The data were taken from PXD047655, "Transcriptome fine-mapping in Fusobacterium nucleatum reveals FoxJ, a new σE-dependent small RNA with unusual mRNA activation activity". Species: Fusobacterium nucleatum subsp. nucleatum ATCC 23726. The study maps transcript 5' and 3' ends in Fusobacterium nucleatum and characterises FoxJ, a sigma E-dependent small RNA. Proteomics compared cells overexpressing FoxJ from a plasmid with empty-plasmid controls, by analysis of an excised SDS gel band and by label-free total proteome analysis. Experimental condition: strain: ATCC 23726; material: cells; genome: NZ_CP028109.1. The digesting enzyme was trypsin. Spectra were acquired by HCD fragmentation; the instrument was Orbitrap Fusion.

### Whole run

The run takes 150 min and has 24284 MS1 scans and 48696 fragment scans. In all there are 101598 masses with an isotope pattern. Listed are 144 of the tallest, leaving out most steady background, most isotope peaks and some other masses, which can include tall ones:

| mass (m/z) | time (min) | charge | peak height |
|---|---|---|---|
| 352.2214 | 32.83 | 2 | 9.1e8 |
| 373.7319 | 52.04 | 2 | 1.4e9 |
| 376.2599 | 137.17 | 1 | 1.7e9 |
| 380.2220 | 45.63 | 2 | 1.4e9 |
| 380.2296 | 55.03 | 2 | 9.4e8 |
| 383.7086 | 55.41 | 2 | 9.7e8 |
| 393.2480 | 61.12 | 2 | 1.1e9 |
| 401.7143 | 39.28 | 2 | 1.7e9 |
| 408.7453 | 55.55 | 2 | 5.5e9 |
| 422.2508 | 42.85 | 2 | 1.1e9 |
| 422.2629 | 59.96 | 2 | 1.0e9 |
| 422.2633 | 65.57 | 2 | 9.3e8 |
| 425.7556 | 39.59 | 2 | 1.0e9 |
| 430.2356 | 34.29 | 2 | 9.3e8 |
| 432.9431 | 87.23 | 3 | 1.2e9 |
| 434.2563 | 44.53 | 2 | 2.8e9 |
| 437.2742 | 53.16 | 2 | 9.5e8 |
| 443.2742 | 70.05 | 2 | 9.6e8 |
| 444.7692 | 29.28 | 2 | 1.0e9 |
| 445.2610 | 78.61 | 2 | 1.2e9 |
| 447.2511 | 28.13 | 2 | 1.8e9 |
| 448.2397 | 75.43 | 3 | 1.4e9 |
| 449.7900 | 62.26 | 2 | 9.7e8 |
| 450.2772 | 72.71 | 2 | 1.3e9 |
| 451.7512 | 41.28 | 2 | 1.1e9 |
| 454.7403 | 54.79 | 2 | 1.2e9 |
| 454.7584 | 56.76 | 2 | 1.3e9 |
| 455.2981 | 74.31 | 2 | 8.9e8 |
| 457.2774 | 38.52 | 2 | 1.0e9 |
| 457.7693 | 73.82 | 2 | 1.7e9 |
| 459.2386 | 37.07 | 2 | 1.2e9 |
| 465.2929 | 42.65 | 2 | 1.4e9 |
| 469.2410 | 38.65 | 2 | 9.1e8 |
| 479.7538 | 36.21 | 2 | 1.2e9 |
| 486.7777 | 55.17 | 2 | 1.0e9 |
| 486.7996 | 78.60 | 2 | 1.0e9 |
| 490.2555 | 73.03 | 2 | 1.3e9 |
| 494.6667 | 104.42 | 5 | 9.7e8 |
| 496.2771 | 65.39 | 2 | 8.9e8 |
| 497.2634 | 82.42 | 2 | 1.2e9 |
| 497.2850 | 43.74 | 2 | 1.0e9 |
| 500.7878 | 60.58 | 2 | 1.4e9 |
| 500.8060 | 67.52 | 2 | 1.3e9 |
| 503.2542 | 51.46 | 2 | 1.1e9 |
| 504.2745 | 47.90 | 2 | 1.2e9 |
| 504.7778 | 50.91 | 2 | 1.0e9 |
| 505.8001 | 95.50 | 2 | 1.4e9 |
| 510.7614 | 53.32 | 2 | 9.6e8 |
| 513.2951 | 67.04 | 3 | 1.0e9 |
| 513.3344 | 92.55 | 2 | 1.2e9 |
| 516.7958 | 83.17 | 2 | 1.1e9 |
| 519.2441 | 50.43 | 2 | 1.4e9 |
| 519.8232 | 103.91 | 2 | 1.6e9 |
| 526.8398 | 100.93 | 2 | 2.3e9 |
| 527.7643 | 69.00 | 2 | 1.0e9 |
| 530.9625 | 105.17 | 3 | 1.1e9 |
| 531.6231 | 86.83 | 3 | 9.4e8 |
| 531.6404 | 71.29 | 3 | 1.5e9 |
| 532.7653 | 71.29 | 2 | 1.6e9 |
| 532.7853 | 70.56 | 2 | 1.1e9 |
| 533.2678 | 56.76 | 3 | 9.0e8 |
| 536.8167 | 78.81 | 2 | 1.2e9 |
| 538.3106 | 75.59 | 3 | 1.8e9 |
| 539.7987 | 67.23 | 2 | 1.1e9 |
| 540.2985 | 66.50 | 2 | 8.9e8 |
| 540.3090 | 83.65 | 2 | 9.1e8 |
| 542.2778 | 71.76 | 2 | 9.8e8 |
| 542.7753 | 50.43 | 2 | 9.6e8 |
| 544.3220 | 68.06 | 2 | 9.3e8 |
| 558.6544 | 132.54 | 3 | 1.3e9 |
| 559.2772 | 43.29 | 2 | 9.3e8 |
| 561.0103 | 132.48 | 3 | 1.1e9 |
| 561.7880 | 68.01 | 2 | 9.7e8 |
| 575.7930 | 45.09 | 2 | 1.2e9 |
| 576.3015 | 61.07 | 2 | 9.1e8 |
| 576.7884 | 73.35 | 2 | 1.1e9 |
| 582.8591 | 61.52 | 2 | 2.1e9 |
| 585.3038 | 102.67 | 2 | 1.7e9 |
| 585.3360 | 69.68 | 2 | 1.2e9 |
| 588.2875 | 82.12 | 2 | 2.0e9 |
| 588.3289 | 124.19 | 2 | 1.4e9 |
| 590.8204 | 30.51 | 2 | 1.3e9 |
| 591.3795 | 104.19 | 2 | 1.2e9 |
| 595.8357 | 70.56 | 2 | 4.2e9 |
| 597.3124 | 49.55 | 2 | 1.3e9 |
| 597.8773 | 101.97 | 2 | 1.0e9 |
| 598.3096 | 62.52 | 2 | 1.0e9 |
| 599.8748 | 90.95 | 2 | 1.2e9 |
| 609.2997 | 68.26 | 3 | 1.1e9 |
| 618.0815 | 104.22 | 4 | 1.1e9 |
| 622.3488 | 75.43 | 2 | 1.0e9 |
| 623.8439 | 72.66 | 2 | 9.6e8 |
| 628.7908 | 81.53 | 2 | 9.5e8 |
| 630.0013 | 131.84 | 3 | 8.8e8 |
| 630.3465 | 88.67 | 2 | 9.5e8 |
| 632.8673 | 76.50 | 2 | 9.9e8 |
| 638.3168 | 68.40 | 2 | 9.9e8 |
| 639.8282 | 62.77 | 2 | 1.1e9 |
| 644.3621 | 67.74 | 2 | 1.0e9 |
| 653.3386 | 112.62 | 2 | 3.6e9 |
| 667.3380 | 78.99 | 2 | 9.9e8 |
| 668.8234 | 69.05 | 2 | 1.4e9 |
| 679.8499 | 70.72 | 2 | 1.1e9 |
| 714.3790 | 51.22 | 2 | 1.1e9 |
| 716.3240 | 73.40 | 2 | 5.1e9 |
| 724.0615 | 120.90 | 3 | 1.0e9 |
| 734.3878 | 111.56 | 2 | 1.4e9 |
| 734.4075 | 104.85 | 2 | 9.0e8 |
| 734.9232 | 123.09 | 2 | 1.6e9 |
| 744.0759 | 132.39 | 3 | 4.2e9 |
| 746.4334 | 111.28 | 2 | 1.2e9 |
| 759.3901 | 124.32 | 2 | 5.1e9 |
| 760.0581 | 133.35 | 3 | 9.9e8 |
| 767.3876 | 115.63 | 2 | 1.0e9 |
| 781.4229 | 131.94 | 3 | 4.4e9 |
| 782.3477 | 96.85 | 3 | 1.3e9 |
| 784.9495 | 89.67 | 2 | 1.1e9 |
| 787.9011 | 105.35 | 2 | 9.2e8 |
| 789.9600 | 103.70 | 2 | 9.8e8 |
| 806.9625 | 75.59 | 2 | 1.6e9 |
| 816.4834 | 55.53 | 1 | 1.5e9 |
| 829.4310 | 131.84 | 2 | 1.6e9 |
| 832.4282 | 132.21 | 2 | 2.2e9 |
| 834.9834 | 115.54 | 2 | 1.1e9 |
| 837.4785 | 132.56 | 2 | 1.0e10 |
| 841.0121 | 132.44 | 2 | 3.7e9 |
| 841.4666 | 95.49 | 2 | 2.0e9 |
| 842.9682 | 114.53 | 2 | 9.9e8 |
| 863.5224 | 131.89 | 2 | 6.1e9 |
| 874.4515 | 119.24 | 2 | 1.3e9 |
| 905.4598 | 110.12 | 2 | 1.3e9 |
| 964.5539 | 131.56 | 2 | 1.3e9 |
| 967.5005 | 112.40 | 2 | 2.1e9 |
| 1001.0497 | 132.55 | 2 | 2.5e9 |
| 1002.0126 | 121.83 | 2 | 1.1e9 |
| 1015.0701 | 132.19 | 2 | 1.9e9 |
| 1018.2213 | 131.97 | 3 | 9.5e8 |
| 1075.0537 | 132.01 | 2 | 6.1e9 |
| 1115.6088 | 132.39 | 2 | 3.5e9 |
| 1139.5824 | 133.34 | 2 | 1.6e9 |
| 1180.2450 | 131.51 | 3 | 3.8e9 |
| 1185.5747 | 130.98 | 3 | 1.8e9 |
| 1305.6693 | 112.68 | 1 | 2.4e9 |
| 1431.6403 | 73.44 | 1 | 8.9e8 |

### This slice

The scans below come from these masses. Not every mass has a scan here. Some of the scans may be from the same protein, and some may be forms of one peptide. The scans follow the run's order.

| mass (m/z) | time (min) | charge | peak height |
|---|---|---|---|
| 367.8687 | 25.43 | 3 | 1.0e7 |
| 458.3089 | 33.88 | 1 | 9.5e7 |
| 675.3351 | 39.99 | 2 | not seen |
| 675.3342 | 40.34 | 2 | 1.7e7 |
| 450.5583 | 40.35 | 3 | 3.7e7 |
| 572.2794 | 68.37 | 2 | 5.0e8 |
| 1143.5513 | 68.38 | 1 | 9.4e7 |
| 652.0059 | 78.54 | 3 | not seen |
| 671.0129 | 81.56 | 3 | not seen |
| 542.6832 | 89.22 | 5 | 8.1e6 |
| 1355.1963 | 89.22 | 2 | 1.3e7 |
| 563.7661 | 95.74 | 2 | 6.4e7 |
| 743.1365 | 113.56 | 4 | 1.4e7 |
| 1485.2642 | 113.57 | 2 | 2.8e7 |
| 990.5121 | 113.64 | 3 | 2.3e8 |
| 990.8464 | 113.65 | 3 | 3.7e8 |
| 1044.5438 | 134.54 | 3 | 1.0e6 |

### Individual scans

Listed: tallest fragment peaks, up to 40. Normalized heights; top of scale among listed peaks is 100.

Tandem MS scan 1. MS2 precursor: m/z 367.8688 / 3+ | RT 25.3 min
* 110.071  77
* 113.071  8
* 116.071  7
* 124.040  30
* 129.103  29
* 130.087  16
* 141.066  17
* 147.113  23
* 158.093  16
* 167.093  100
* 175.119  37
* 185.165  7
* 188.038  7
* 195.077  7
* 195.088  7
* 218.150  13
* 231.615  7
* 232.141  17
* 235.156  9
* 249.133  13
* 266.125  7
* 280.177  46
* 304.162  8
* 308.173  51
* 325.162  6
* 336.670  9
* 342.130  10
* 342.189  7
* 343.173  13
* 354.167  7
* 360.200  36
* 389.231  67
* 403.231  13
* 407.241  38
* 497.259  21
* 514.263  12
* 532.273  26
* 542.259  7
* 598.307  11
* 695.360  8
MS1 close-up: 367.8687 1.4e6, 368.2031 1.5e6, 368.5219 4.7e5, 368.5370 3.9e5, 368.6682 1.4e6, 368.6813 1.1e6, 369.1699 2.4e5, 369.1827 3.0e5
Sequence: H[Carbamidomethyl]IVPTHQGR
Reliability: 80%
Other possibilities: [Carbamidomethyl]-HIVPTHQGR (prob. 5%)
Protein: Tyrosine phenol-lyase (tpl, Q8RHM6)
Peak assignments (top candidate): imm H = 110.071, y(1)-NH3 = 158.093, a(1) = 167.093, y(1) = 175.119, y(2) = 232.141, y(4)²⁺ = 249.133, internal HQ = 266.125, a(2) = 280.177, b(2) = 308.173, y(3)-H2O = 342.189, y(3)-NH3 = 343.173, y(3) = 360.200, b(3)-H2O = 389.231, b(3) = 407.241, y(4) = 497.259, y(5) = 598.307, y(6) = 695.360

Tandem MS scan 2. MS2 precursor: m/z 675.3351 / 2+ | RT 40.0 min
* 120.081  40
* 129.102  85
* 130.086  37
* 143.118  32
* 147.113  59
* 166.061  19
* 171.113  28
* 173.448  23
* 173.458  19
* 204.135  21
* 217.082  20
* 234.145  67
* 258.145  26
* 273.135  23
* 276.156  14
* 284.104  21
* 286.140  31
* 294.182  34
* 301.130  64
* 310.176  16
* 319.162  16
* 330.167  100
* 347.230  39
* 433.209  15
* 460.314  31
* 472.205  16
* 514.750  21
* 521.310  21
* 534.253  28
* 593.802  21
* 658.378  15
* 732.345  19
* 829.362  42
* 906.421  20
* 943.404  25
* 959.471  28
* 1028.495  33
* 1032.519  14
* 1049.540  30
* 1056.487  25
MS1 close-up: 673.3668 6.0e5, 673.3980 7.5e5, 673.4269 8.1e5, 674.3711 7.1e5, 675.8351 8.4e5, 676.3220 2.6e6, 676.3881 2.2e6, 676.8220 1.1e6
Sequence: YHQERN[Deamidated]GGIFK
Reliability: 98%
Protein: Tyrosine phenol-lyase (tpl, Q8RHM6)
Peak assignments: imm F = 120.081, y(1)-H2O = 129.102, y(1)-NH3 = 130.086, y(1) = 147.113, a(2) = 273.135, y(2) = 294.182, b(2) = 301.130, b(8)²⁺ = 472.205, y(5) = 521.310, y(10)²⁺ = 593.802, b(6) = 829.362, b(8) = 943.404, a(9) = 1028.495, y(9)-NH3 = 1032.519, y(9) = 1049.540, b(9) = 1056.487

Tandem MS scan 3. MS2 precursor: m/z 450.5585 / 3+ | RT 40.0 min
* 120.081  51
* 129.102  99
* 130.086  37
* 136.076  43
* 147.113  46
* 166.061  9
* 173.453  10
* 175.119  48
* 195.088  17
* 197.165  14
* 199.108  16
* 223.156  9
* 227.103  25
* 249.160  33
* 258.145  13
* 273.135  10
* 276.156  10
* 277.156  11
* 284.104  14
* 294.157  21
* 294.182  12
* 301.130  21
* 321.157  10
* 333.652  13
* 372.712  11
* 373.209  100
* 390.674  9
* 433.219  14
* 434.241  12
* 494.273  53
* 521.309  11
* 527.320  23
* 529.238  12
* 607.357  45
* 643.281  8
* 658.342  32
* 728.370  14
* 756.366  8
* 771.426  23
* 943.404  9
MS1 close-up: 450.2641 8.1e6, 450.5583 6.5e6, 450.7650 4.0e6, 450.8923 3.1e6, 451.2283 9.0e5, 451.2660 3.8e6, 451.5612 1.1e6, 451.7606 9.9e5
The same neutral mass as scan 2, in a different charge state and at about the same time. Recurring here: scan 2's b(2), b(8), y(1), y(2) and y(5).
Sequence: YHQERN[Deamidated]GGIFK
Reliability: 90%
Protein: Tyrosine phenol-lyase (tpl, Q8RHM6)
Peak assignments: imm F = 120.081, y(1)-H2O = 129.102, y(1)-NH3 = 130.086, imm Y = 136.076, y(1) = 147.113, a(2) = 273.135, y(2)-NH3 = 277.156, y(2) = 294.182, b(2) = 301.130, y(5) = 521.309, internal QERN[Deamidated] = 529.238, b(8) = 943.404

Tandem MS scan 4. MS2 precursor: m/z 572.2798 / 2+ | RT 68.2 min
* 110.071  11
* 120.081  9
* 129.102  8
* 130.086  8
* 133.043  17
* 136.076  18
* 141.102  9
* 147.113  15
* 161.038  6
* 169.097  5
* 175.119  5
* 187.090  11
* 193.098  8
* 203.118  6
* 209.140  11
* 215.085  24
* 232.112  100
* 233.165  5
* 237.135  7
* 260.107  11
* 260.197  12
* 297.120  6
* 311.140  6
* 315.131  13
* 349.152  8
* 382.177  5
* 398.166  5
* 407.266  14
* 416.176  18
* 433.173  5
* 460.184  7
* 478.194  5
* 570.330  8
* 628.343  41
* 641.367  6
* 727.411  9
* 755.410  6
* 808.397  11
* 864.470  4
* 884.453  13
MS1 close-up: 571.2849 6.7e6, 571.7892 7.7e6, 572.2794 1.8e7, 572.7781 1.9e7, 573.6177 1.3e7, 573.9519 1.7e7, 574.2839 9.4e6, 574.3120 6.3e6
Sequence: C[Carbamidomethyl]VENAYFIK
Reliability: 99%
Protein: Tyrosine phenol-lyase (tpl, Q8RHM6)
Peak assignments: imm F = 120.081, y(1)-H2O = 129.102, y(1)-NH3 = 130.086, a(1) = 133.043, imm Y = 136.076, y(1) = 147.113, a(2) = 232.112, b(2) = 260.107, y(2) = 260.197, internal ENA-H2O = 297.120, internal YF = 311.140, internal ENA = 315.131, internal NAY = 349.152, internal AYF = 382.177, y(3) = 407.266, internal ENAY = 478.194, y(4) = 570.330, y(5) = 641.367, y(6) = 755.410, y(7) = 884.453

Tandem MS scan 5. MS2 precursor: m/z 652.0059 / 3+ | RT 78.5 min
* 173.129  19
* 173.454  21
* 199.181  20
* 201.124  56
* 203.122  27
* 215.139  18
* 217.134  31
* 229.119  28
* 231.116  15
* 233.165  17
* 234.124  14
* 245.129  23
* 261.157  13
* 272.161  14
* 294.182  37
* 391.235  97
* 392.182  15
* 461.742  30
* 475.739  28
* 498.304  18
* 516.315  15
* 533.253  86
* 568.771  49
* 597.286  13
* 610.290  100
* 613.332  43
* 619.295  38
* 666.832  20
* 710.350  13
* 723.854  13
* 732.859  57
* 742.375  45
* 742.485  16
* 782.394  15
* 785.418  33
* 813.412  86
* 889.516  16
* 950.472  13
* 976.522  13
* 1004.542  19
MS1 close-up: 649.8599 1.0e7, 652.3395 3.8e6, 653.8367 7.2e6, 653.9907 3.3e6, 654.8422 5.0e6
Sequence: DIIRDEAHDATLNVPFK
Reliability: 99%
Protein: Tyrosine phenol-lyase (tpl, Q8RHM6)
Peak assignments: a(2) = 201.124, internal TL = 215.139, internal PF-CO = 217.134, b(2) = 229.119, internal PF = 245.129, y(2) = 294.182, y(3) = 391.235, b(8)²⁺ = 475.739, b(4) = 498.304, b(9)²⁺ = 533.253, b(10)²⁺ = 568.771, b(11)-H2O²⁺ = 610.290, b(5) = 613.332, b(11)²⁺ = 619.295, b(12)-H2O²⁺ = 666.832, b(13)-H2O²⁺ = 723.854, b(13)²⁺ = 732.859, b(6) = 742.375, b(14)²⁺ = 782.394, a(7) = 785.418, b(7) = 813.412, y(8) = 889.516, b(8) = 950.472, y(9) = 1004.542

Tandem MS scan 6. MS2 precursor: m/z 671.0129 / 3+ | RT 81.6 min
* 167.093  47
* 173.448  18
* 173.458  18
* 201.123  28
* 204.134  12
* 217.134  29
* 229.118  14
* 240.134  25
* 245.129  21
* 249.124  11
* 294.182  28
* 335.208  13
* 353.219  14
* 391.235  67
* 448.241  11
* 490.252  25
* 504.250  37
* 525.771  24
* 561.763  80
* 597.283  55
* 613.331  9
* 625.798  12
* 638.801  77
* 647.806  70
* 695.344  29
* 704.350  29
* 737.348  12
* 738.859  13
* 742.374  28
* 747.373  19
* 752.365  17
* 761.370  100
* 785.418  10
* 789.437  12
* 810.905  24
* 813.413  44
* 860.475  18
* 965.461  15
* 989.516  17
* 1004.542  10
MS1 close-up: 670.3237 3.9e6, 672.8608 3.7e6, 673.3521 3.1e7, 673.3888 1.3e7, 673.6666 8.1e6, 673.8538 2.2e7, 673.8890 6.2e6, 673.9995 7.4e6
Against scan 5, this peptide measures about 57.02 Da heavier. Shared peaks include scan 5's b(2), b(5), b(6), b(7), y(2), y(3) and y(9). Moved by the same mass, divided by the ion's charge: scan 5's b(8)²⁺ to 504.250, b(9)²⁺ to 561.763, b(10)²⁺ to 597.283, b(11)²⁺ to 647.806, b(13)²⁺ to 761.370.
Sequence: DIIRDEAH[Carbamidomethyl]DATLNVPFK
Reliability: 90%
Protein: Tyrosine phenol-lyase (tpl, Q8RHM6)
Peak assignments: a(2) = 201.123, internal PF-CO = 217.134, b(2) = 229.118, internal PF = 245.129, y(2) = 294.182, y(3) = 391.235, b(8)²⁺ = 504.250, b(9)²⁺ = 561.763, b(10)²⁺ = 597.283, b(5) = 613.331, b(11)-H2O²⁺ = 638.801, b(11)²⁺ = 647.806, b(12)-H2O²⁺ = 695.344, b(12)²⁺ = 704.350, b(6) = 742.374, b(13)-H2O²⁺ = 752.365, b(13)²⁺ = 761.370, a(7) = 785.418, b(14)²⁺ = 810.905, b(7) = 813.413, y(9) = 1004.542

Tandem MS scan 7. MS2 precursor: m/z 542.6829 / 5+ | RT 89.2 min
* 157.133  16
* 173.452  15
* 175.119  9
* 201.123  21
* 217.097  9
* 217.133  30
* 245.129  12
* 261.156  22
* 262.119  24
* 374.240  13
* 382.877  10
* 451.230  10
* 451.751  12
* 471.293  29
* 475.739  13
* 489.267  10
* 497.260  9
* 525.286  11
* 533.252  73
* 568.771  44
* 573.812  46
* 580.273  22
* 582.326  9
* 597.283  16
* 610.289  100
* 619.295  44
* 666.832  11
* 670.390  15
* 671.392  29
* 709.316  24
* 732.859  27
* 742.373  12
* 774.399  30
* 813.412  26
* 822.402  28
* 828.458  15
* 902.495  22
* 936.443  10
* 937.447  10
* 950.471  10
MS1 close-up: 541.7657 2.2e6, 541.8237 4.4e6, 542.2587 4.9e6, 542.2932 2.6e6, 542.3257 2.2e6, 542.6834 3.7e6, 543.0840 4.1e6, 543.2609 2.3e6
Relative to scan 5, this peptide measures about 755.38 Da heavier. Shared peaks include that scan's b(6), b(7), b(8), b(8)²⁺, b(9)²⁺, b(10)²⁺, b(11)²⁺ and b(13)²⁺.
Sequence: DIIRDEAHDATLNVPFKGDIDLNK
Reliability: 99%
Protein: Tyrosine phenol-lyase (tpl, Q8RHM6)
Peak assignments: a(2) = 201.123, internal PF-CO = 217.133, internal PF = 245.129, y(2) = 261.156, y(3) = 374.240, y(10)³⁺ = 382.877, y(8)²⁺ = 451.751, b(8)²⁺ = 475.739, y(4) = 489.267, y(9)²⁺ = 525.286, b(9)²⁺ = 533.252, b(10)²⁺ = 568.771, y(10)²⁺ = 573.812, b(11)-H2O²⁺ = 610.289, b(11)²⁺ = 619.295, b(12)-H2O²⁺ = 666.832, b(13)²⁺ = 732.859, b(6) = 742.373, y(7) = 774.399, b(7) = 813.412, b(15)-NH3²⁺ = 822.402, y(8) = 902.495, b(8) = 950.471
Looks chimeric with: FNLEEFER (2+, m/z 542.26): y(1) = 175.119, b(2) = 262.119, y(3) = 451.230, y(4) = 580.273, y(5) = 709.316, y(7) = 936.443

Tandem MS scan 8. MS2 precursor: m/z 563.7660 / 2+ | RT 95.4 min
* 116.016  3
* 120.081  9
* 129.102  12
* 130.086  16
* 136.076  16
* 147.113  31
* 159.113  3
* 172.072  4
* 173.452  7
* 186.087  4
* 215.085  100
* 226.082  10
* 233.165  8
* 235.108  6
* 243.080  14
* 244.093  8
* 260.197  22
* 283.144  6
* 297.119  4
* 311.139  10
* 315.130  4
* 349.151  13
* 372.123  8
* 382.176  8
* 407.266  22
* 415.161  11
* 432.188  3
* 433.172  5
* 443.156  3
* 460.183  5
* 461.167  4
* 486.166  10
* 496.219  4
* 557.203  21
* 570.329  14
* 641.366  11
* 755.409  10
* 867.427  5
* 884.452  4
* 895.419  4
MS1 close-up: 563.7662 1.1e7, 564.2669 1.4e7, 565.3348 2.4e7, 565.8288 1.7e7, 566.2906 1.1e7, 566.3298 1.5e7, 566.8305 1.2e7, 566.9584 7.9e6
Compared with scan 4, the neutral mass is about 17.03 Da lighter. The peaks in common include that scan's y(1), y(2), y(3), y(4), y(5), y(6) and y(7). Shifted by that mass: that scan's b(2) to 243.080.
Sequence: C[Pyro-carbamidomethyl]VENAYFIK
Reliability: 75%
Other possibilities: other (prob. 25%)
Protein: Tyrosine phenol-lyase (tpl, Q8RHM6), if the peptide is right
Peak assignments: a(1) = 116.016, imm F = 120.081, y(1)-H2O = 129.102, y(1)-NH3 = 130.086, imm Y = 136.076, y(1) = 147.113, internal NA = 186.087, a(2) = 215.085, internal EN-H2O = 226.082, internal AY = 235.108, b(2) = 243.080, internal EN = 244.093, y(2) = 260.197, internal YF-CO = 283.144, internal ENA-H2O = 297.119, internal YF = 311.139, internal ENA = 315.130, internal NAY = 349.151, b(3) = 372.123, internal AYF = 382.176, y(3) = 407.266, b(4) = 486.166, internal NAYF = 496.219, b(5) = 557.203, y(4) = 570.329, y(5) = 641.366, y(6) = 755.409, y(7)-NH3 = 867.427, y(7) = 884.452

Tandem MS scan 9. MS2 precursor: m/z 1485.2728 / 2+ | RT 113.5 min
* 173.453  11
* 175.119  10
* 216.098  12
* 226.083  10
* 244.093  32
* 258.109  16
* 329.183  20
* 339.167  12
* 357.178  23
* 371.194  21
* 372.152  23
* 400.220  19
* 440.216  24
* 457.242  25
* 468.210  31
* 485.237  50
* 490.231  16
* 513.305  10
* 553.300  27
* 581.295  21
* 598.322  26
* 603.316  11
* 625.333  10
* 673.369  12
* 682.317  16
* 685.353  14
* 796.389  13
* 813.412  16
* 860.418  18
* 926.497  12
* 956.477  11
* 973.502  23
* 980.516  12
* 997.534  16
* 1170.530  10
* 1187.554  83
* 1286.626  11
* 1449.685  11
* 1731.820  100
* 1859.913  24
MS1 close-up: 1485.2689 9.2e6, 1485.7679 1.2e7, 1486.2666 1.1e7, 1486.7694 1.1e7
Sequence: GAENILSQIAIKPGQYVPGNMYFTTTR
Reliability: 90%
Protein: Tyrosine phenol-lyase (tpl, Q8RHM6)
Peak assignments: y(1) = 175.119, internal SQ = 216.098, internal EN-H2O = 226.083, internal EN = 244.093, b(3) = 258.109, internal LSQ = 329.183, internal ENI-H2O = 339.167, internal ENI = 357.178, b(4) = 372.152, internal SQIA = 400.220, a(5) = 457.242, b(5)-NH3 = 468.210, b(5) = 485.237, b(6)-NH3 = 581.295, b(6) = 598.322, y(5) = 625.333, b(7) = 685.353, b(8)-NH3 = 796.389, b(8) = 813.412, b(9) = 926.497, b(10)-NH3 = 980.516, b(10) = 997.534, y(10)-NH3 = 1170.530, y(10) = 1187.554, y(11) = 1286.626, y(12) = 1449.685, y(15) = 1731.820, y(16) = 1859.913

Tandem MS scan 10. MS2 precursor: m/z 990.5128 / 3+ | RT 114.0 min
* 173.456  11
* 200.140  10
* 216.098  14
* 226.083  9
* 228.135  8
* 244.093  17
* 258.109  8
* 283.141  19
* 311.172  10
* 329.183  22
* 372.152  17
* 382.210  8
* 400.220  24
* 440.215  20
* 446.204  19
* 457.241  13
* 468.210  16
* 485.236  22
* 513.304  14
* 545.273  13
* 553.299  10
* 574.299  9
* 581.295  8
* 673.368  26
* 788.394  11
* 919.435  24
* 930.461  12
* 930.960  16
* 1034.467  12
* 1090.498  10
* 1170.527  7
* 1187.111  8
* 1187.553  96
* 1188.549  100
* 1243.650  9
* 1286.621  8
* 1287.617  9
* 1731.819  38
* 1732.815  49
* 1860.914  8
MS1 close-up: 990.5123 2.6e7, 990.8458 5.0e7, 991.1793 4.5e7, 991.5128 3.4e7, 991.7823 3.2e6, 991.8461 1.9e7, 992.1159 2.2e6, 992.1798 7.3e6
Same neutral mass as scan 9, in a different charge state. The peaks in common include that scan's b(3), b(4), b(5), y(10), y(11) and y(15).
Sequence: GAENILSQIAIKPGQYVPGNMYFTTTR
Reliability: 90%
Protein: Tyrosine phenol-lyase (tpl, Q8RHM6)
Peak assignments: b(3) = 258.109, internal PGQ = 283.141, internal LSQ-H2O = 311.172, internal LSQ = 329.183, b(4) = 372.152, internal SQIA = 400.220, internal PGQY = 446.204, a(5) = 457.241, b(5)-NH3 = 468.210, b(5) = 485.236, internal PGQYV = 545.273, b(6)-NH3 = 581.295, y(6) = 788.394, y(7) = 919.435, y(16)²⁺ = 930.461, y(16)²⁺ M+1 = 930.960, y(9) = 1090.498, y(10)-NH3 = 1170.527, y(10) = 1187.553, y(10) M+1 = 1188.549, y(11) = 1286.621, y(11) M+1 = 1287.617, y(15) = 1731.819, y(15) M+1 = 1732.815

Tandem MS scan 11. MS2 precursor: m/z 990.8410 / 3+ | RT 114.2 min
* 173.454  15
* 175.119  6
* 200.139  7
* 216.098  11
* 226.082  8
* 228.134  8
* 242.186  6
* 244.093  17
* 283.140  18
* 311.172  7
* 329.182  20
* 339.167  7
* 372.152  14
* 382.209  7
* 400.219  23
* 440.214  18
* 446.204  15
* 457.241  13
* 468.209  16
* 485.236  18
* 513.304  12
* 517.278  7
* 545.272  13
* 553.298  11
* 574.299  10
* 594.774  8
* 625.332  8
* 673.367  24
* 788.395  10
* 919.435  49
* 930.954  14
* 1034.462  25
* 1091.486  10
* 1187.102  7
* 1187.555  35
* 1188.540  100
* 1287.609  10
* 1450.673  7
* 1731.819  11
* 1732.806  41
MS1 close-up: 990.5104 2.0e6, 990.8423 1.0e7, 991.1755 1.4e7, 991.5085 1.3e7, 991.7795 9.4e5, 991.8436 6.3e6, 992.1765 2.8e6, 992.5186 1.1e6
Relative to scan 9, this peptide measures about 0.97 Da heavier. Recurring here: that scan's b(4), b(5), y(1) and y(5). Shifted by that mass: scan 9's y(10) to 1188.540, y(11) to 1287.609, y(12) to 1450.673, y(15) to 1732.806.
Sequence: GAENILSQIAIKPGQYVPGN[Deamidated]MYFTTTR
Reliability: 99%
Protein: Tyrosine phenol-lyase (tpl, Q8RHM6)
Peak assignments: y(1) = 175.119, internal NI-CO = 200.139, internal SQ = 216.098, internal EN-H2O = 226.082, internal NI = 228.134, internal IK = 242.186, internal EN = 244.093, internal PGQ = 283.140, internal LSQ-H2O = 311.172, internal LSQ = 329.182, b(4) = 372.152, internal SQIA = 400.219, internal PGQY = 446.204, a(5) = 457.241, b(5)-NH3 = 468.209, b(5) = 485.236, internal PGQYV = 545.272, y(10)²⁺ = 594.774, y(5) = 625.332, y(6) = 788.395, y(7) = 919.435, y(16)²⁺ = 930.954, y(8) = 1034.462, y(9) = 1091.486, y(21)²⁺ = 1187.102, y(10) = 1188.540, y(11) = 1287.609, y(12) = 1450.673, y(15) = 1732.806

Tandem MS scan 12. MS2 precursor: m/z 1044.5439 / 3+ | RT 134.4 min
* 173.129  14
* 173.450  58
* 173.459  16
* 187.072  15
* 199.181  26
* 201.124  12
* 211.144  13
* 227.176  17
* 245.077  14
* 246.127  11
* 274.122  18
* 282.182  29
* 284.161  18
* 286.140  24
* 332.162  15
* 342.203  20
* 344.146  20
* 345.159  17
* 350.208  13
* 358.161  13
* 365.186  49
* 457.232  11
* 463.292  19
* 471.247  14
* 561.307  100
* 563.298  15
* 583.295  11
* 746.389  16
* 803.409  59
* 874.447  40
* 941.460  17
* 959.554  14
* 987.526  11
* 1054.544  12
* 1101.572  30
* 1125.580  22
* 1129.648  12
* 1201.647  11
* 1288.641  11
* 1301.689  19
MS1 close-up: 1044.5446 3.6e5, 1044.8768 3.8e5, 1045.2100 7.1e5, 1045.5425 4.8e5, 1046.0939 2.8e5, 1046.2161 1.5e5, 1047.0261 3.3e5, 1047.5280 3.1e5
Sequence: LIDEVGAENIAYVC[Carbamidomethyl]LAVTVNLAGGQPVSMK
Reliability: 99%
Protein: Tyrosine phenol-lyase (tpl, Q8RHM6)
Peak assignments: internal VT-CO = 173.129, a(2) = 199.181, internal VT = 201.124, b(2) = 227.176, internal DE = 245.077, internal C[Carbamidomethyl]L-CO = 246.127, internal C[Carbamidomethyl]L = 274.122, internal PVS = 284.161, internal EVG = 286.140, b(3) = 342.203, internal DEV = 344.146, internal C[Carbamidomethyl]LA = 345.159, internal IDE = 358.161, y(3) = 365.186, internal IDEV = 457.232, b(4) = 471.247, y(5) = 561.307, y(7) = 746.389, y(8) = 803.409, y(9) = 874.447, b(9) = 941.460, y(10) = 987.526, b(10) = 1054.544, y(11) = 1101.572, b(11) = 1125.580, b(12) = 1288.641, y(13) = 1301.689

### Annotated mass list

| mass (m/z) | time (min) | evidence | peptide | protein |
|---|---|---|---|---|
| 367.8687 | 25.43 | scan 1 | H[Carbamidomethyl]IVPTHQGR (site uncertain) | tpl |
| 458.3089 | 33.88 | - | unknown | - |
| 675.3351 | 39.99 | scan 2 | YHQERN[Deamidated]GGIFK | tpl |
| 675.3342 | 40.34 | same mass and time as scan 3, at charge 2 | YHQERN[Deamidated]GGIFK | tpl |
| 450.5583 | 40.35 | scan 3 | YHQERN[Deamidated]GGIFK | tpl |
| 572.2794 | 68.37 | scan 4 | C[Carbamidomethyl]VENAYFIK | tpl |
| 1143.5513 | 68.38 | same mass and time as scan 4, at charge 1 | C[Carbamidomethyl]VENAYFIK | tpl |
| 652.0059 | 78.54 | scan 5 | DIIRDEAHDATLNVPFK | tpl |
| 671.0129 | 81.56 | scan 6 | DIIRDEAH[Carbamidomethyl]DATLNVPFK | tpl |
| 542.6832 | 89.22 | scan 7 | DIIRDEAHDATLNVPFKGDIDLNK | tpl |
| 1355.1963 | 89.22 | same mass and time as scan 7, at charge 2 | DIIRDEAHDATLNVPFKGDIDLNK | tpl |
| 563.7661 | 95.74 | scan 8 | C[Pyro-carbamidomethyl]VENAYFIK (uncertain) | tpl, if the peptide is right |
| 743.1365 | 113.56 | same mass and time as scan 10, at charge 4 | GAENILSQIAIKPGQYVPGNMYFTTTR | tpl |
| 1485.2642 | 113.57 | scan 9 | GAENILSQIAIKPGQYVPGNMYFTTTR | tpl |
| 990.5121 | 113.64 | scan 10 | GAENILSQIAIKPGQYVPGNMYFTTTR | tpl |
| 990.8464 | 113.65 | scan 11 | GAENILSQIAIKPGQYVPGN[Deamidated]MYFTTTR | tpl |
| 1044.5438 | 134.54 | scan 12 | LIDEVGAENIAYVC[Carbamidomethyl]LAVTVNLAGGQPVSMK | tpl |

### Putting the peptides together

- Scans 1, 2, 3, 4, 5, 6, 7, 9, 10, 11 and 12: 7 peptides of Tyrosine phenol-lyase (tpl, Q8RHM6). These scans cover residues 95-165, 169-198 and 221-229 of its 460 residues. Scan 8 may belong here too.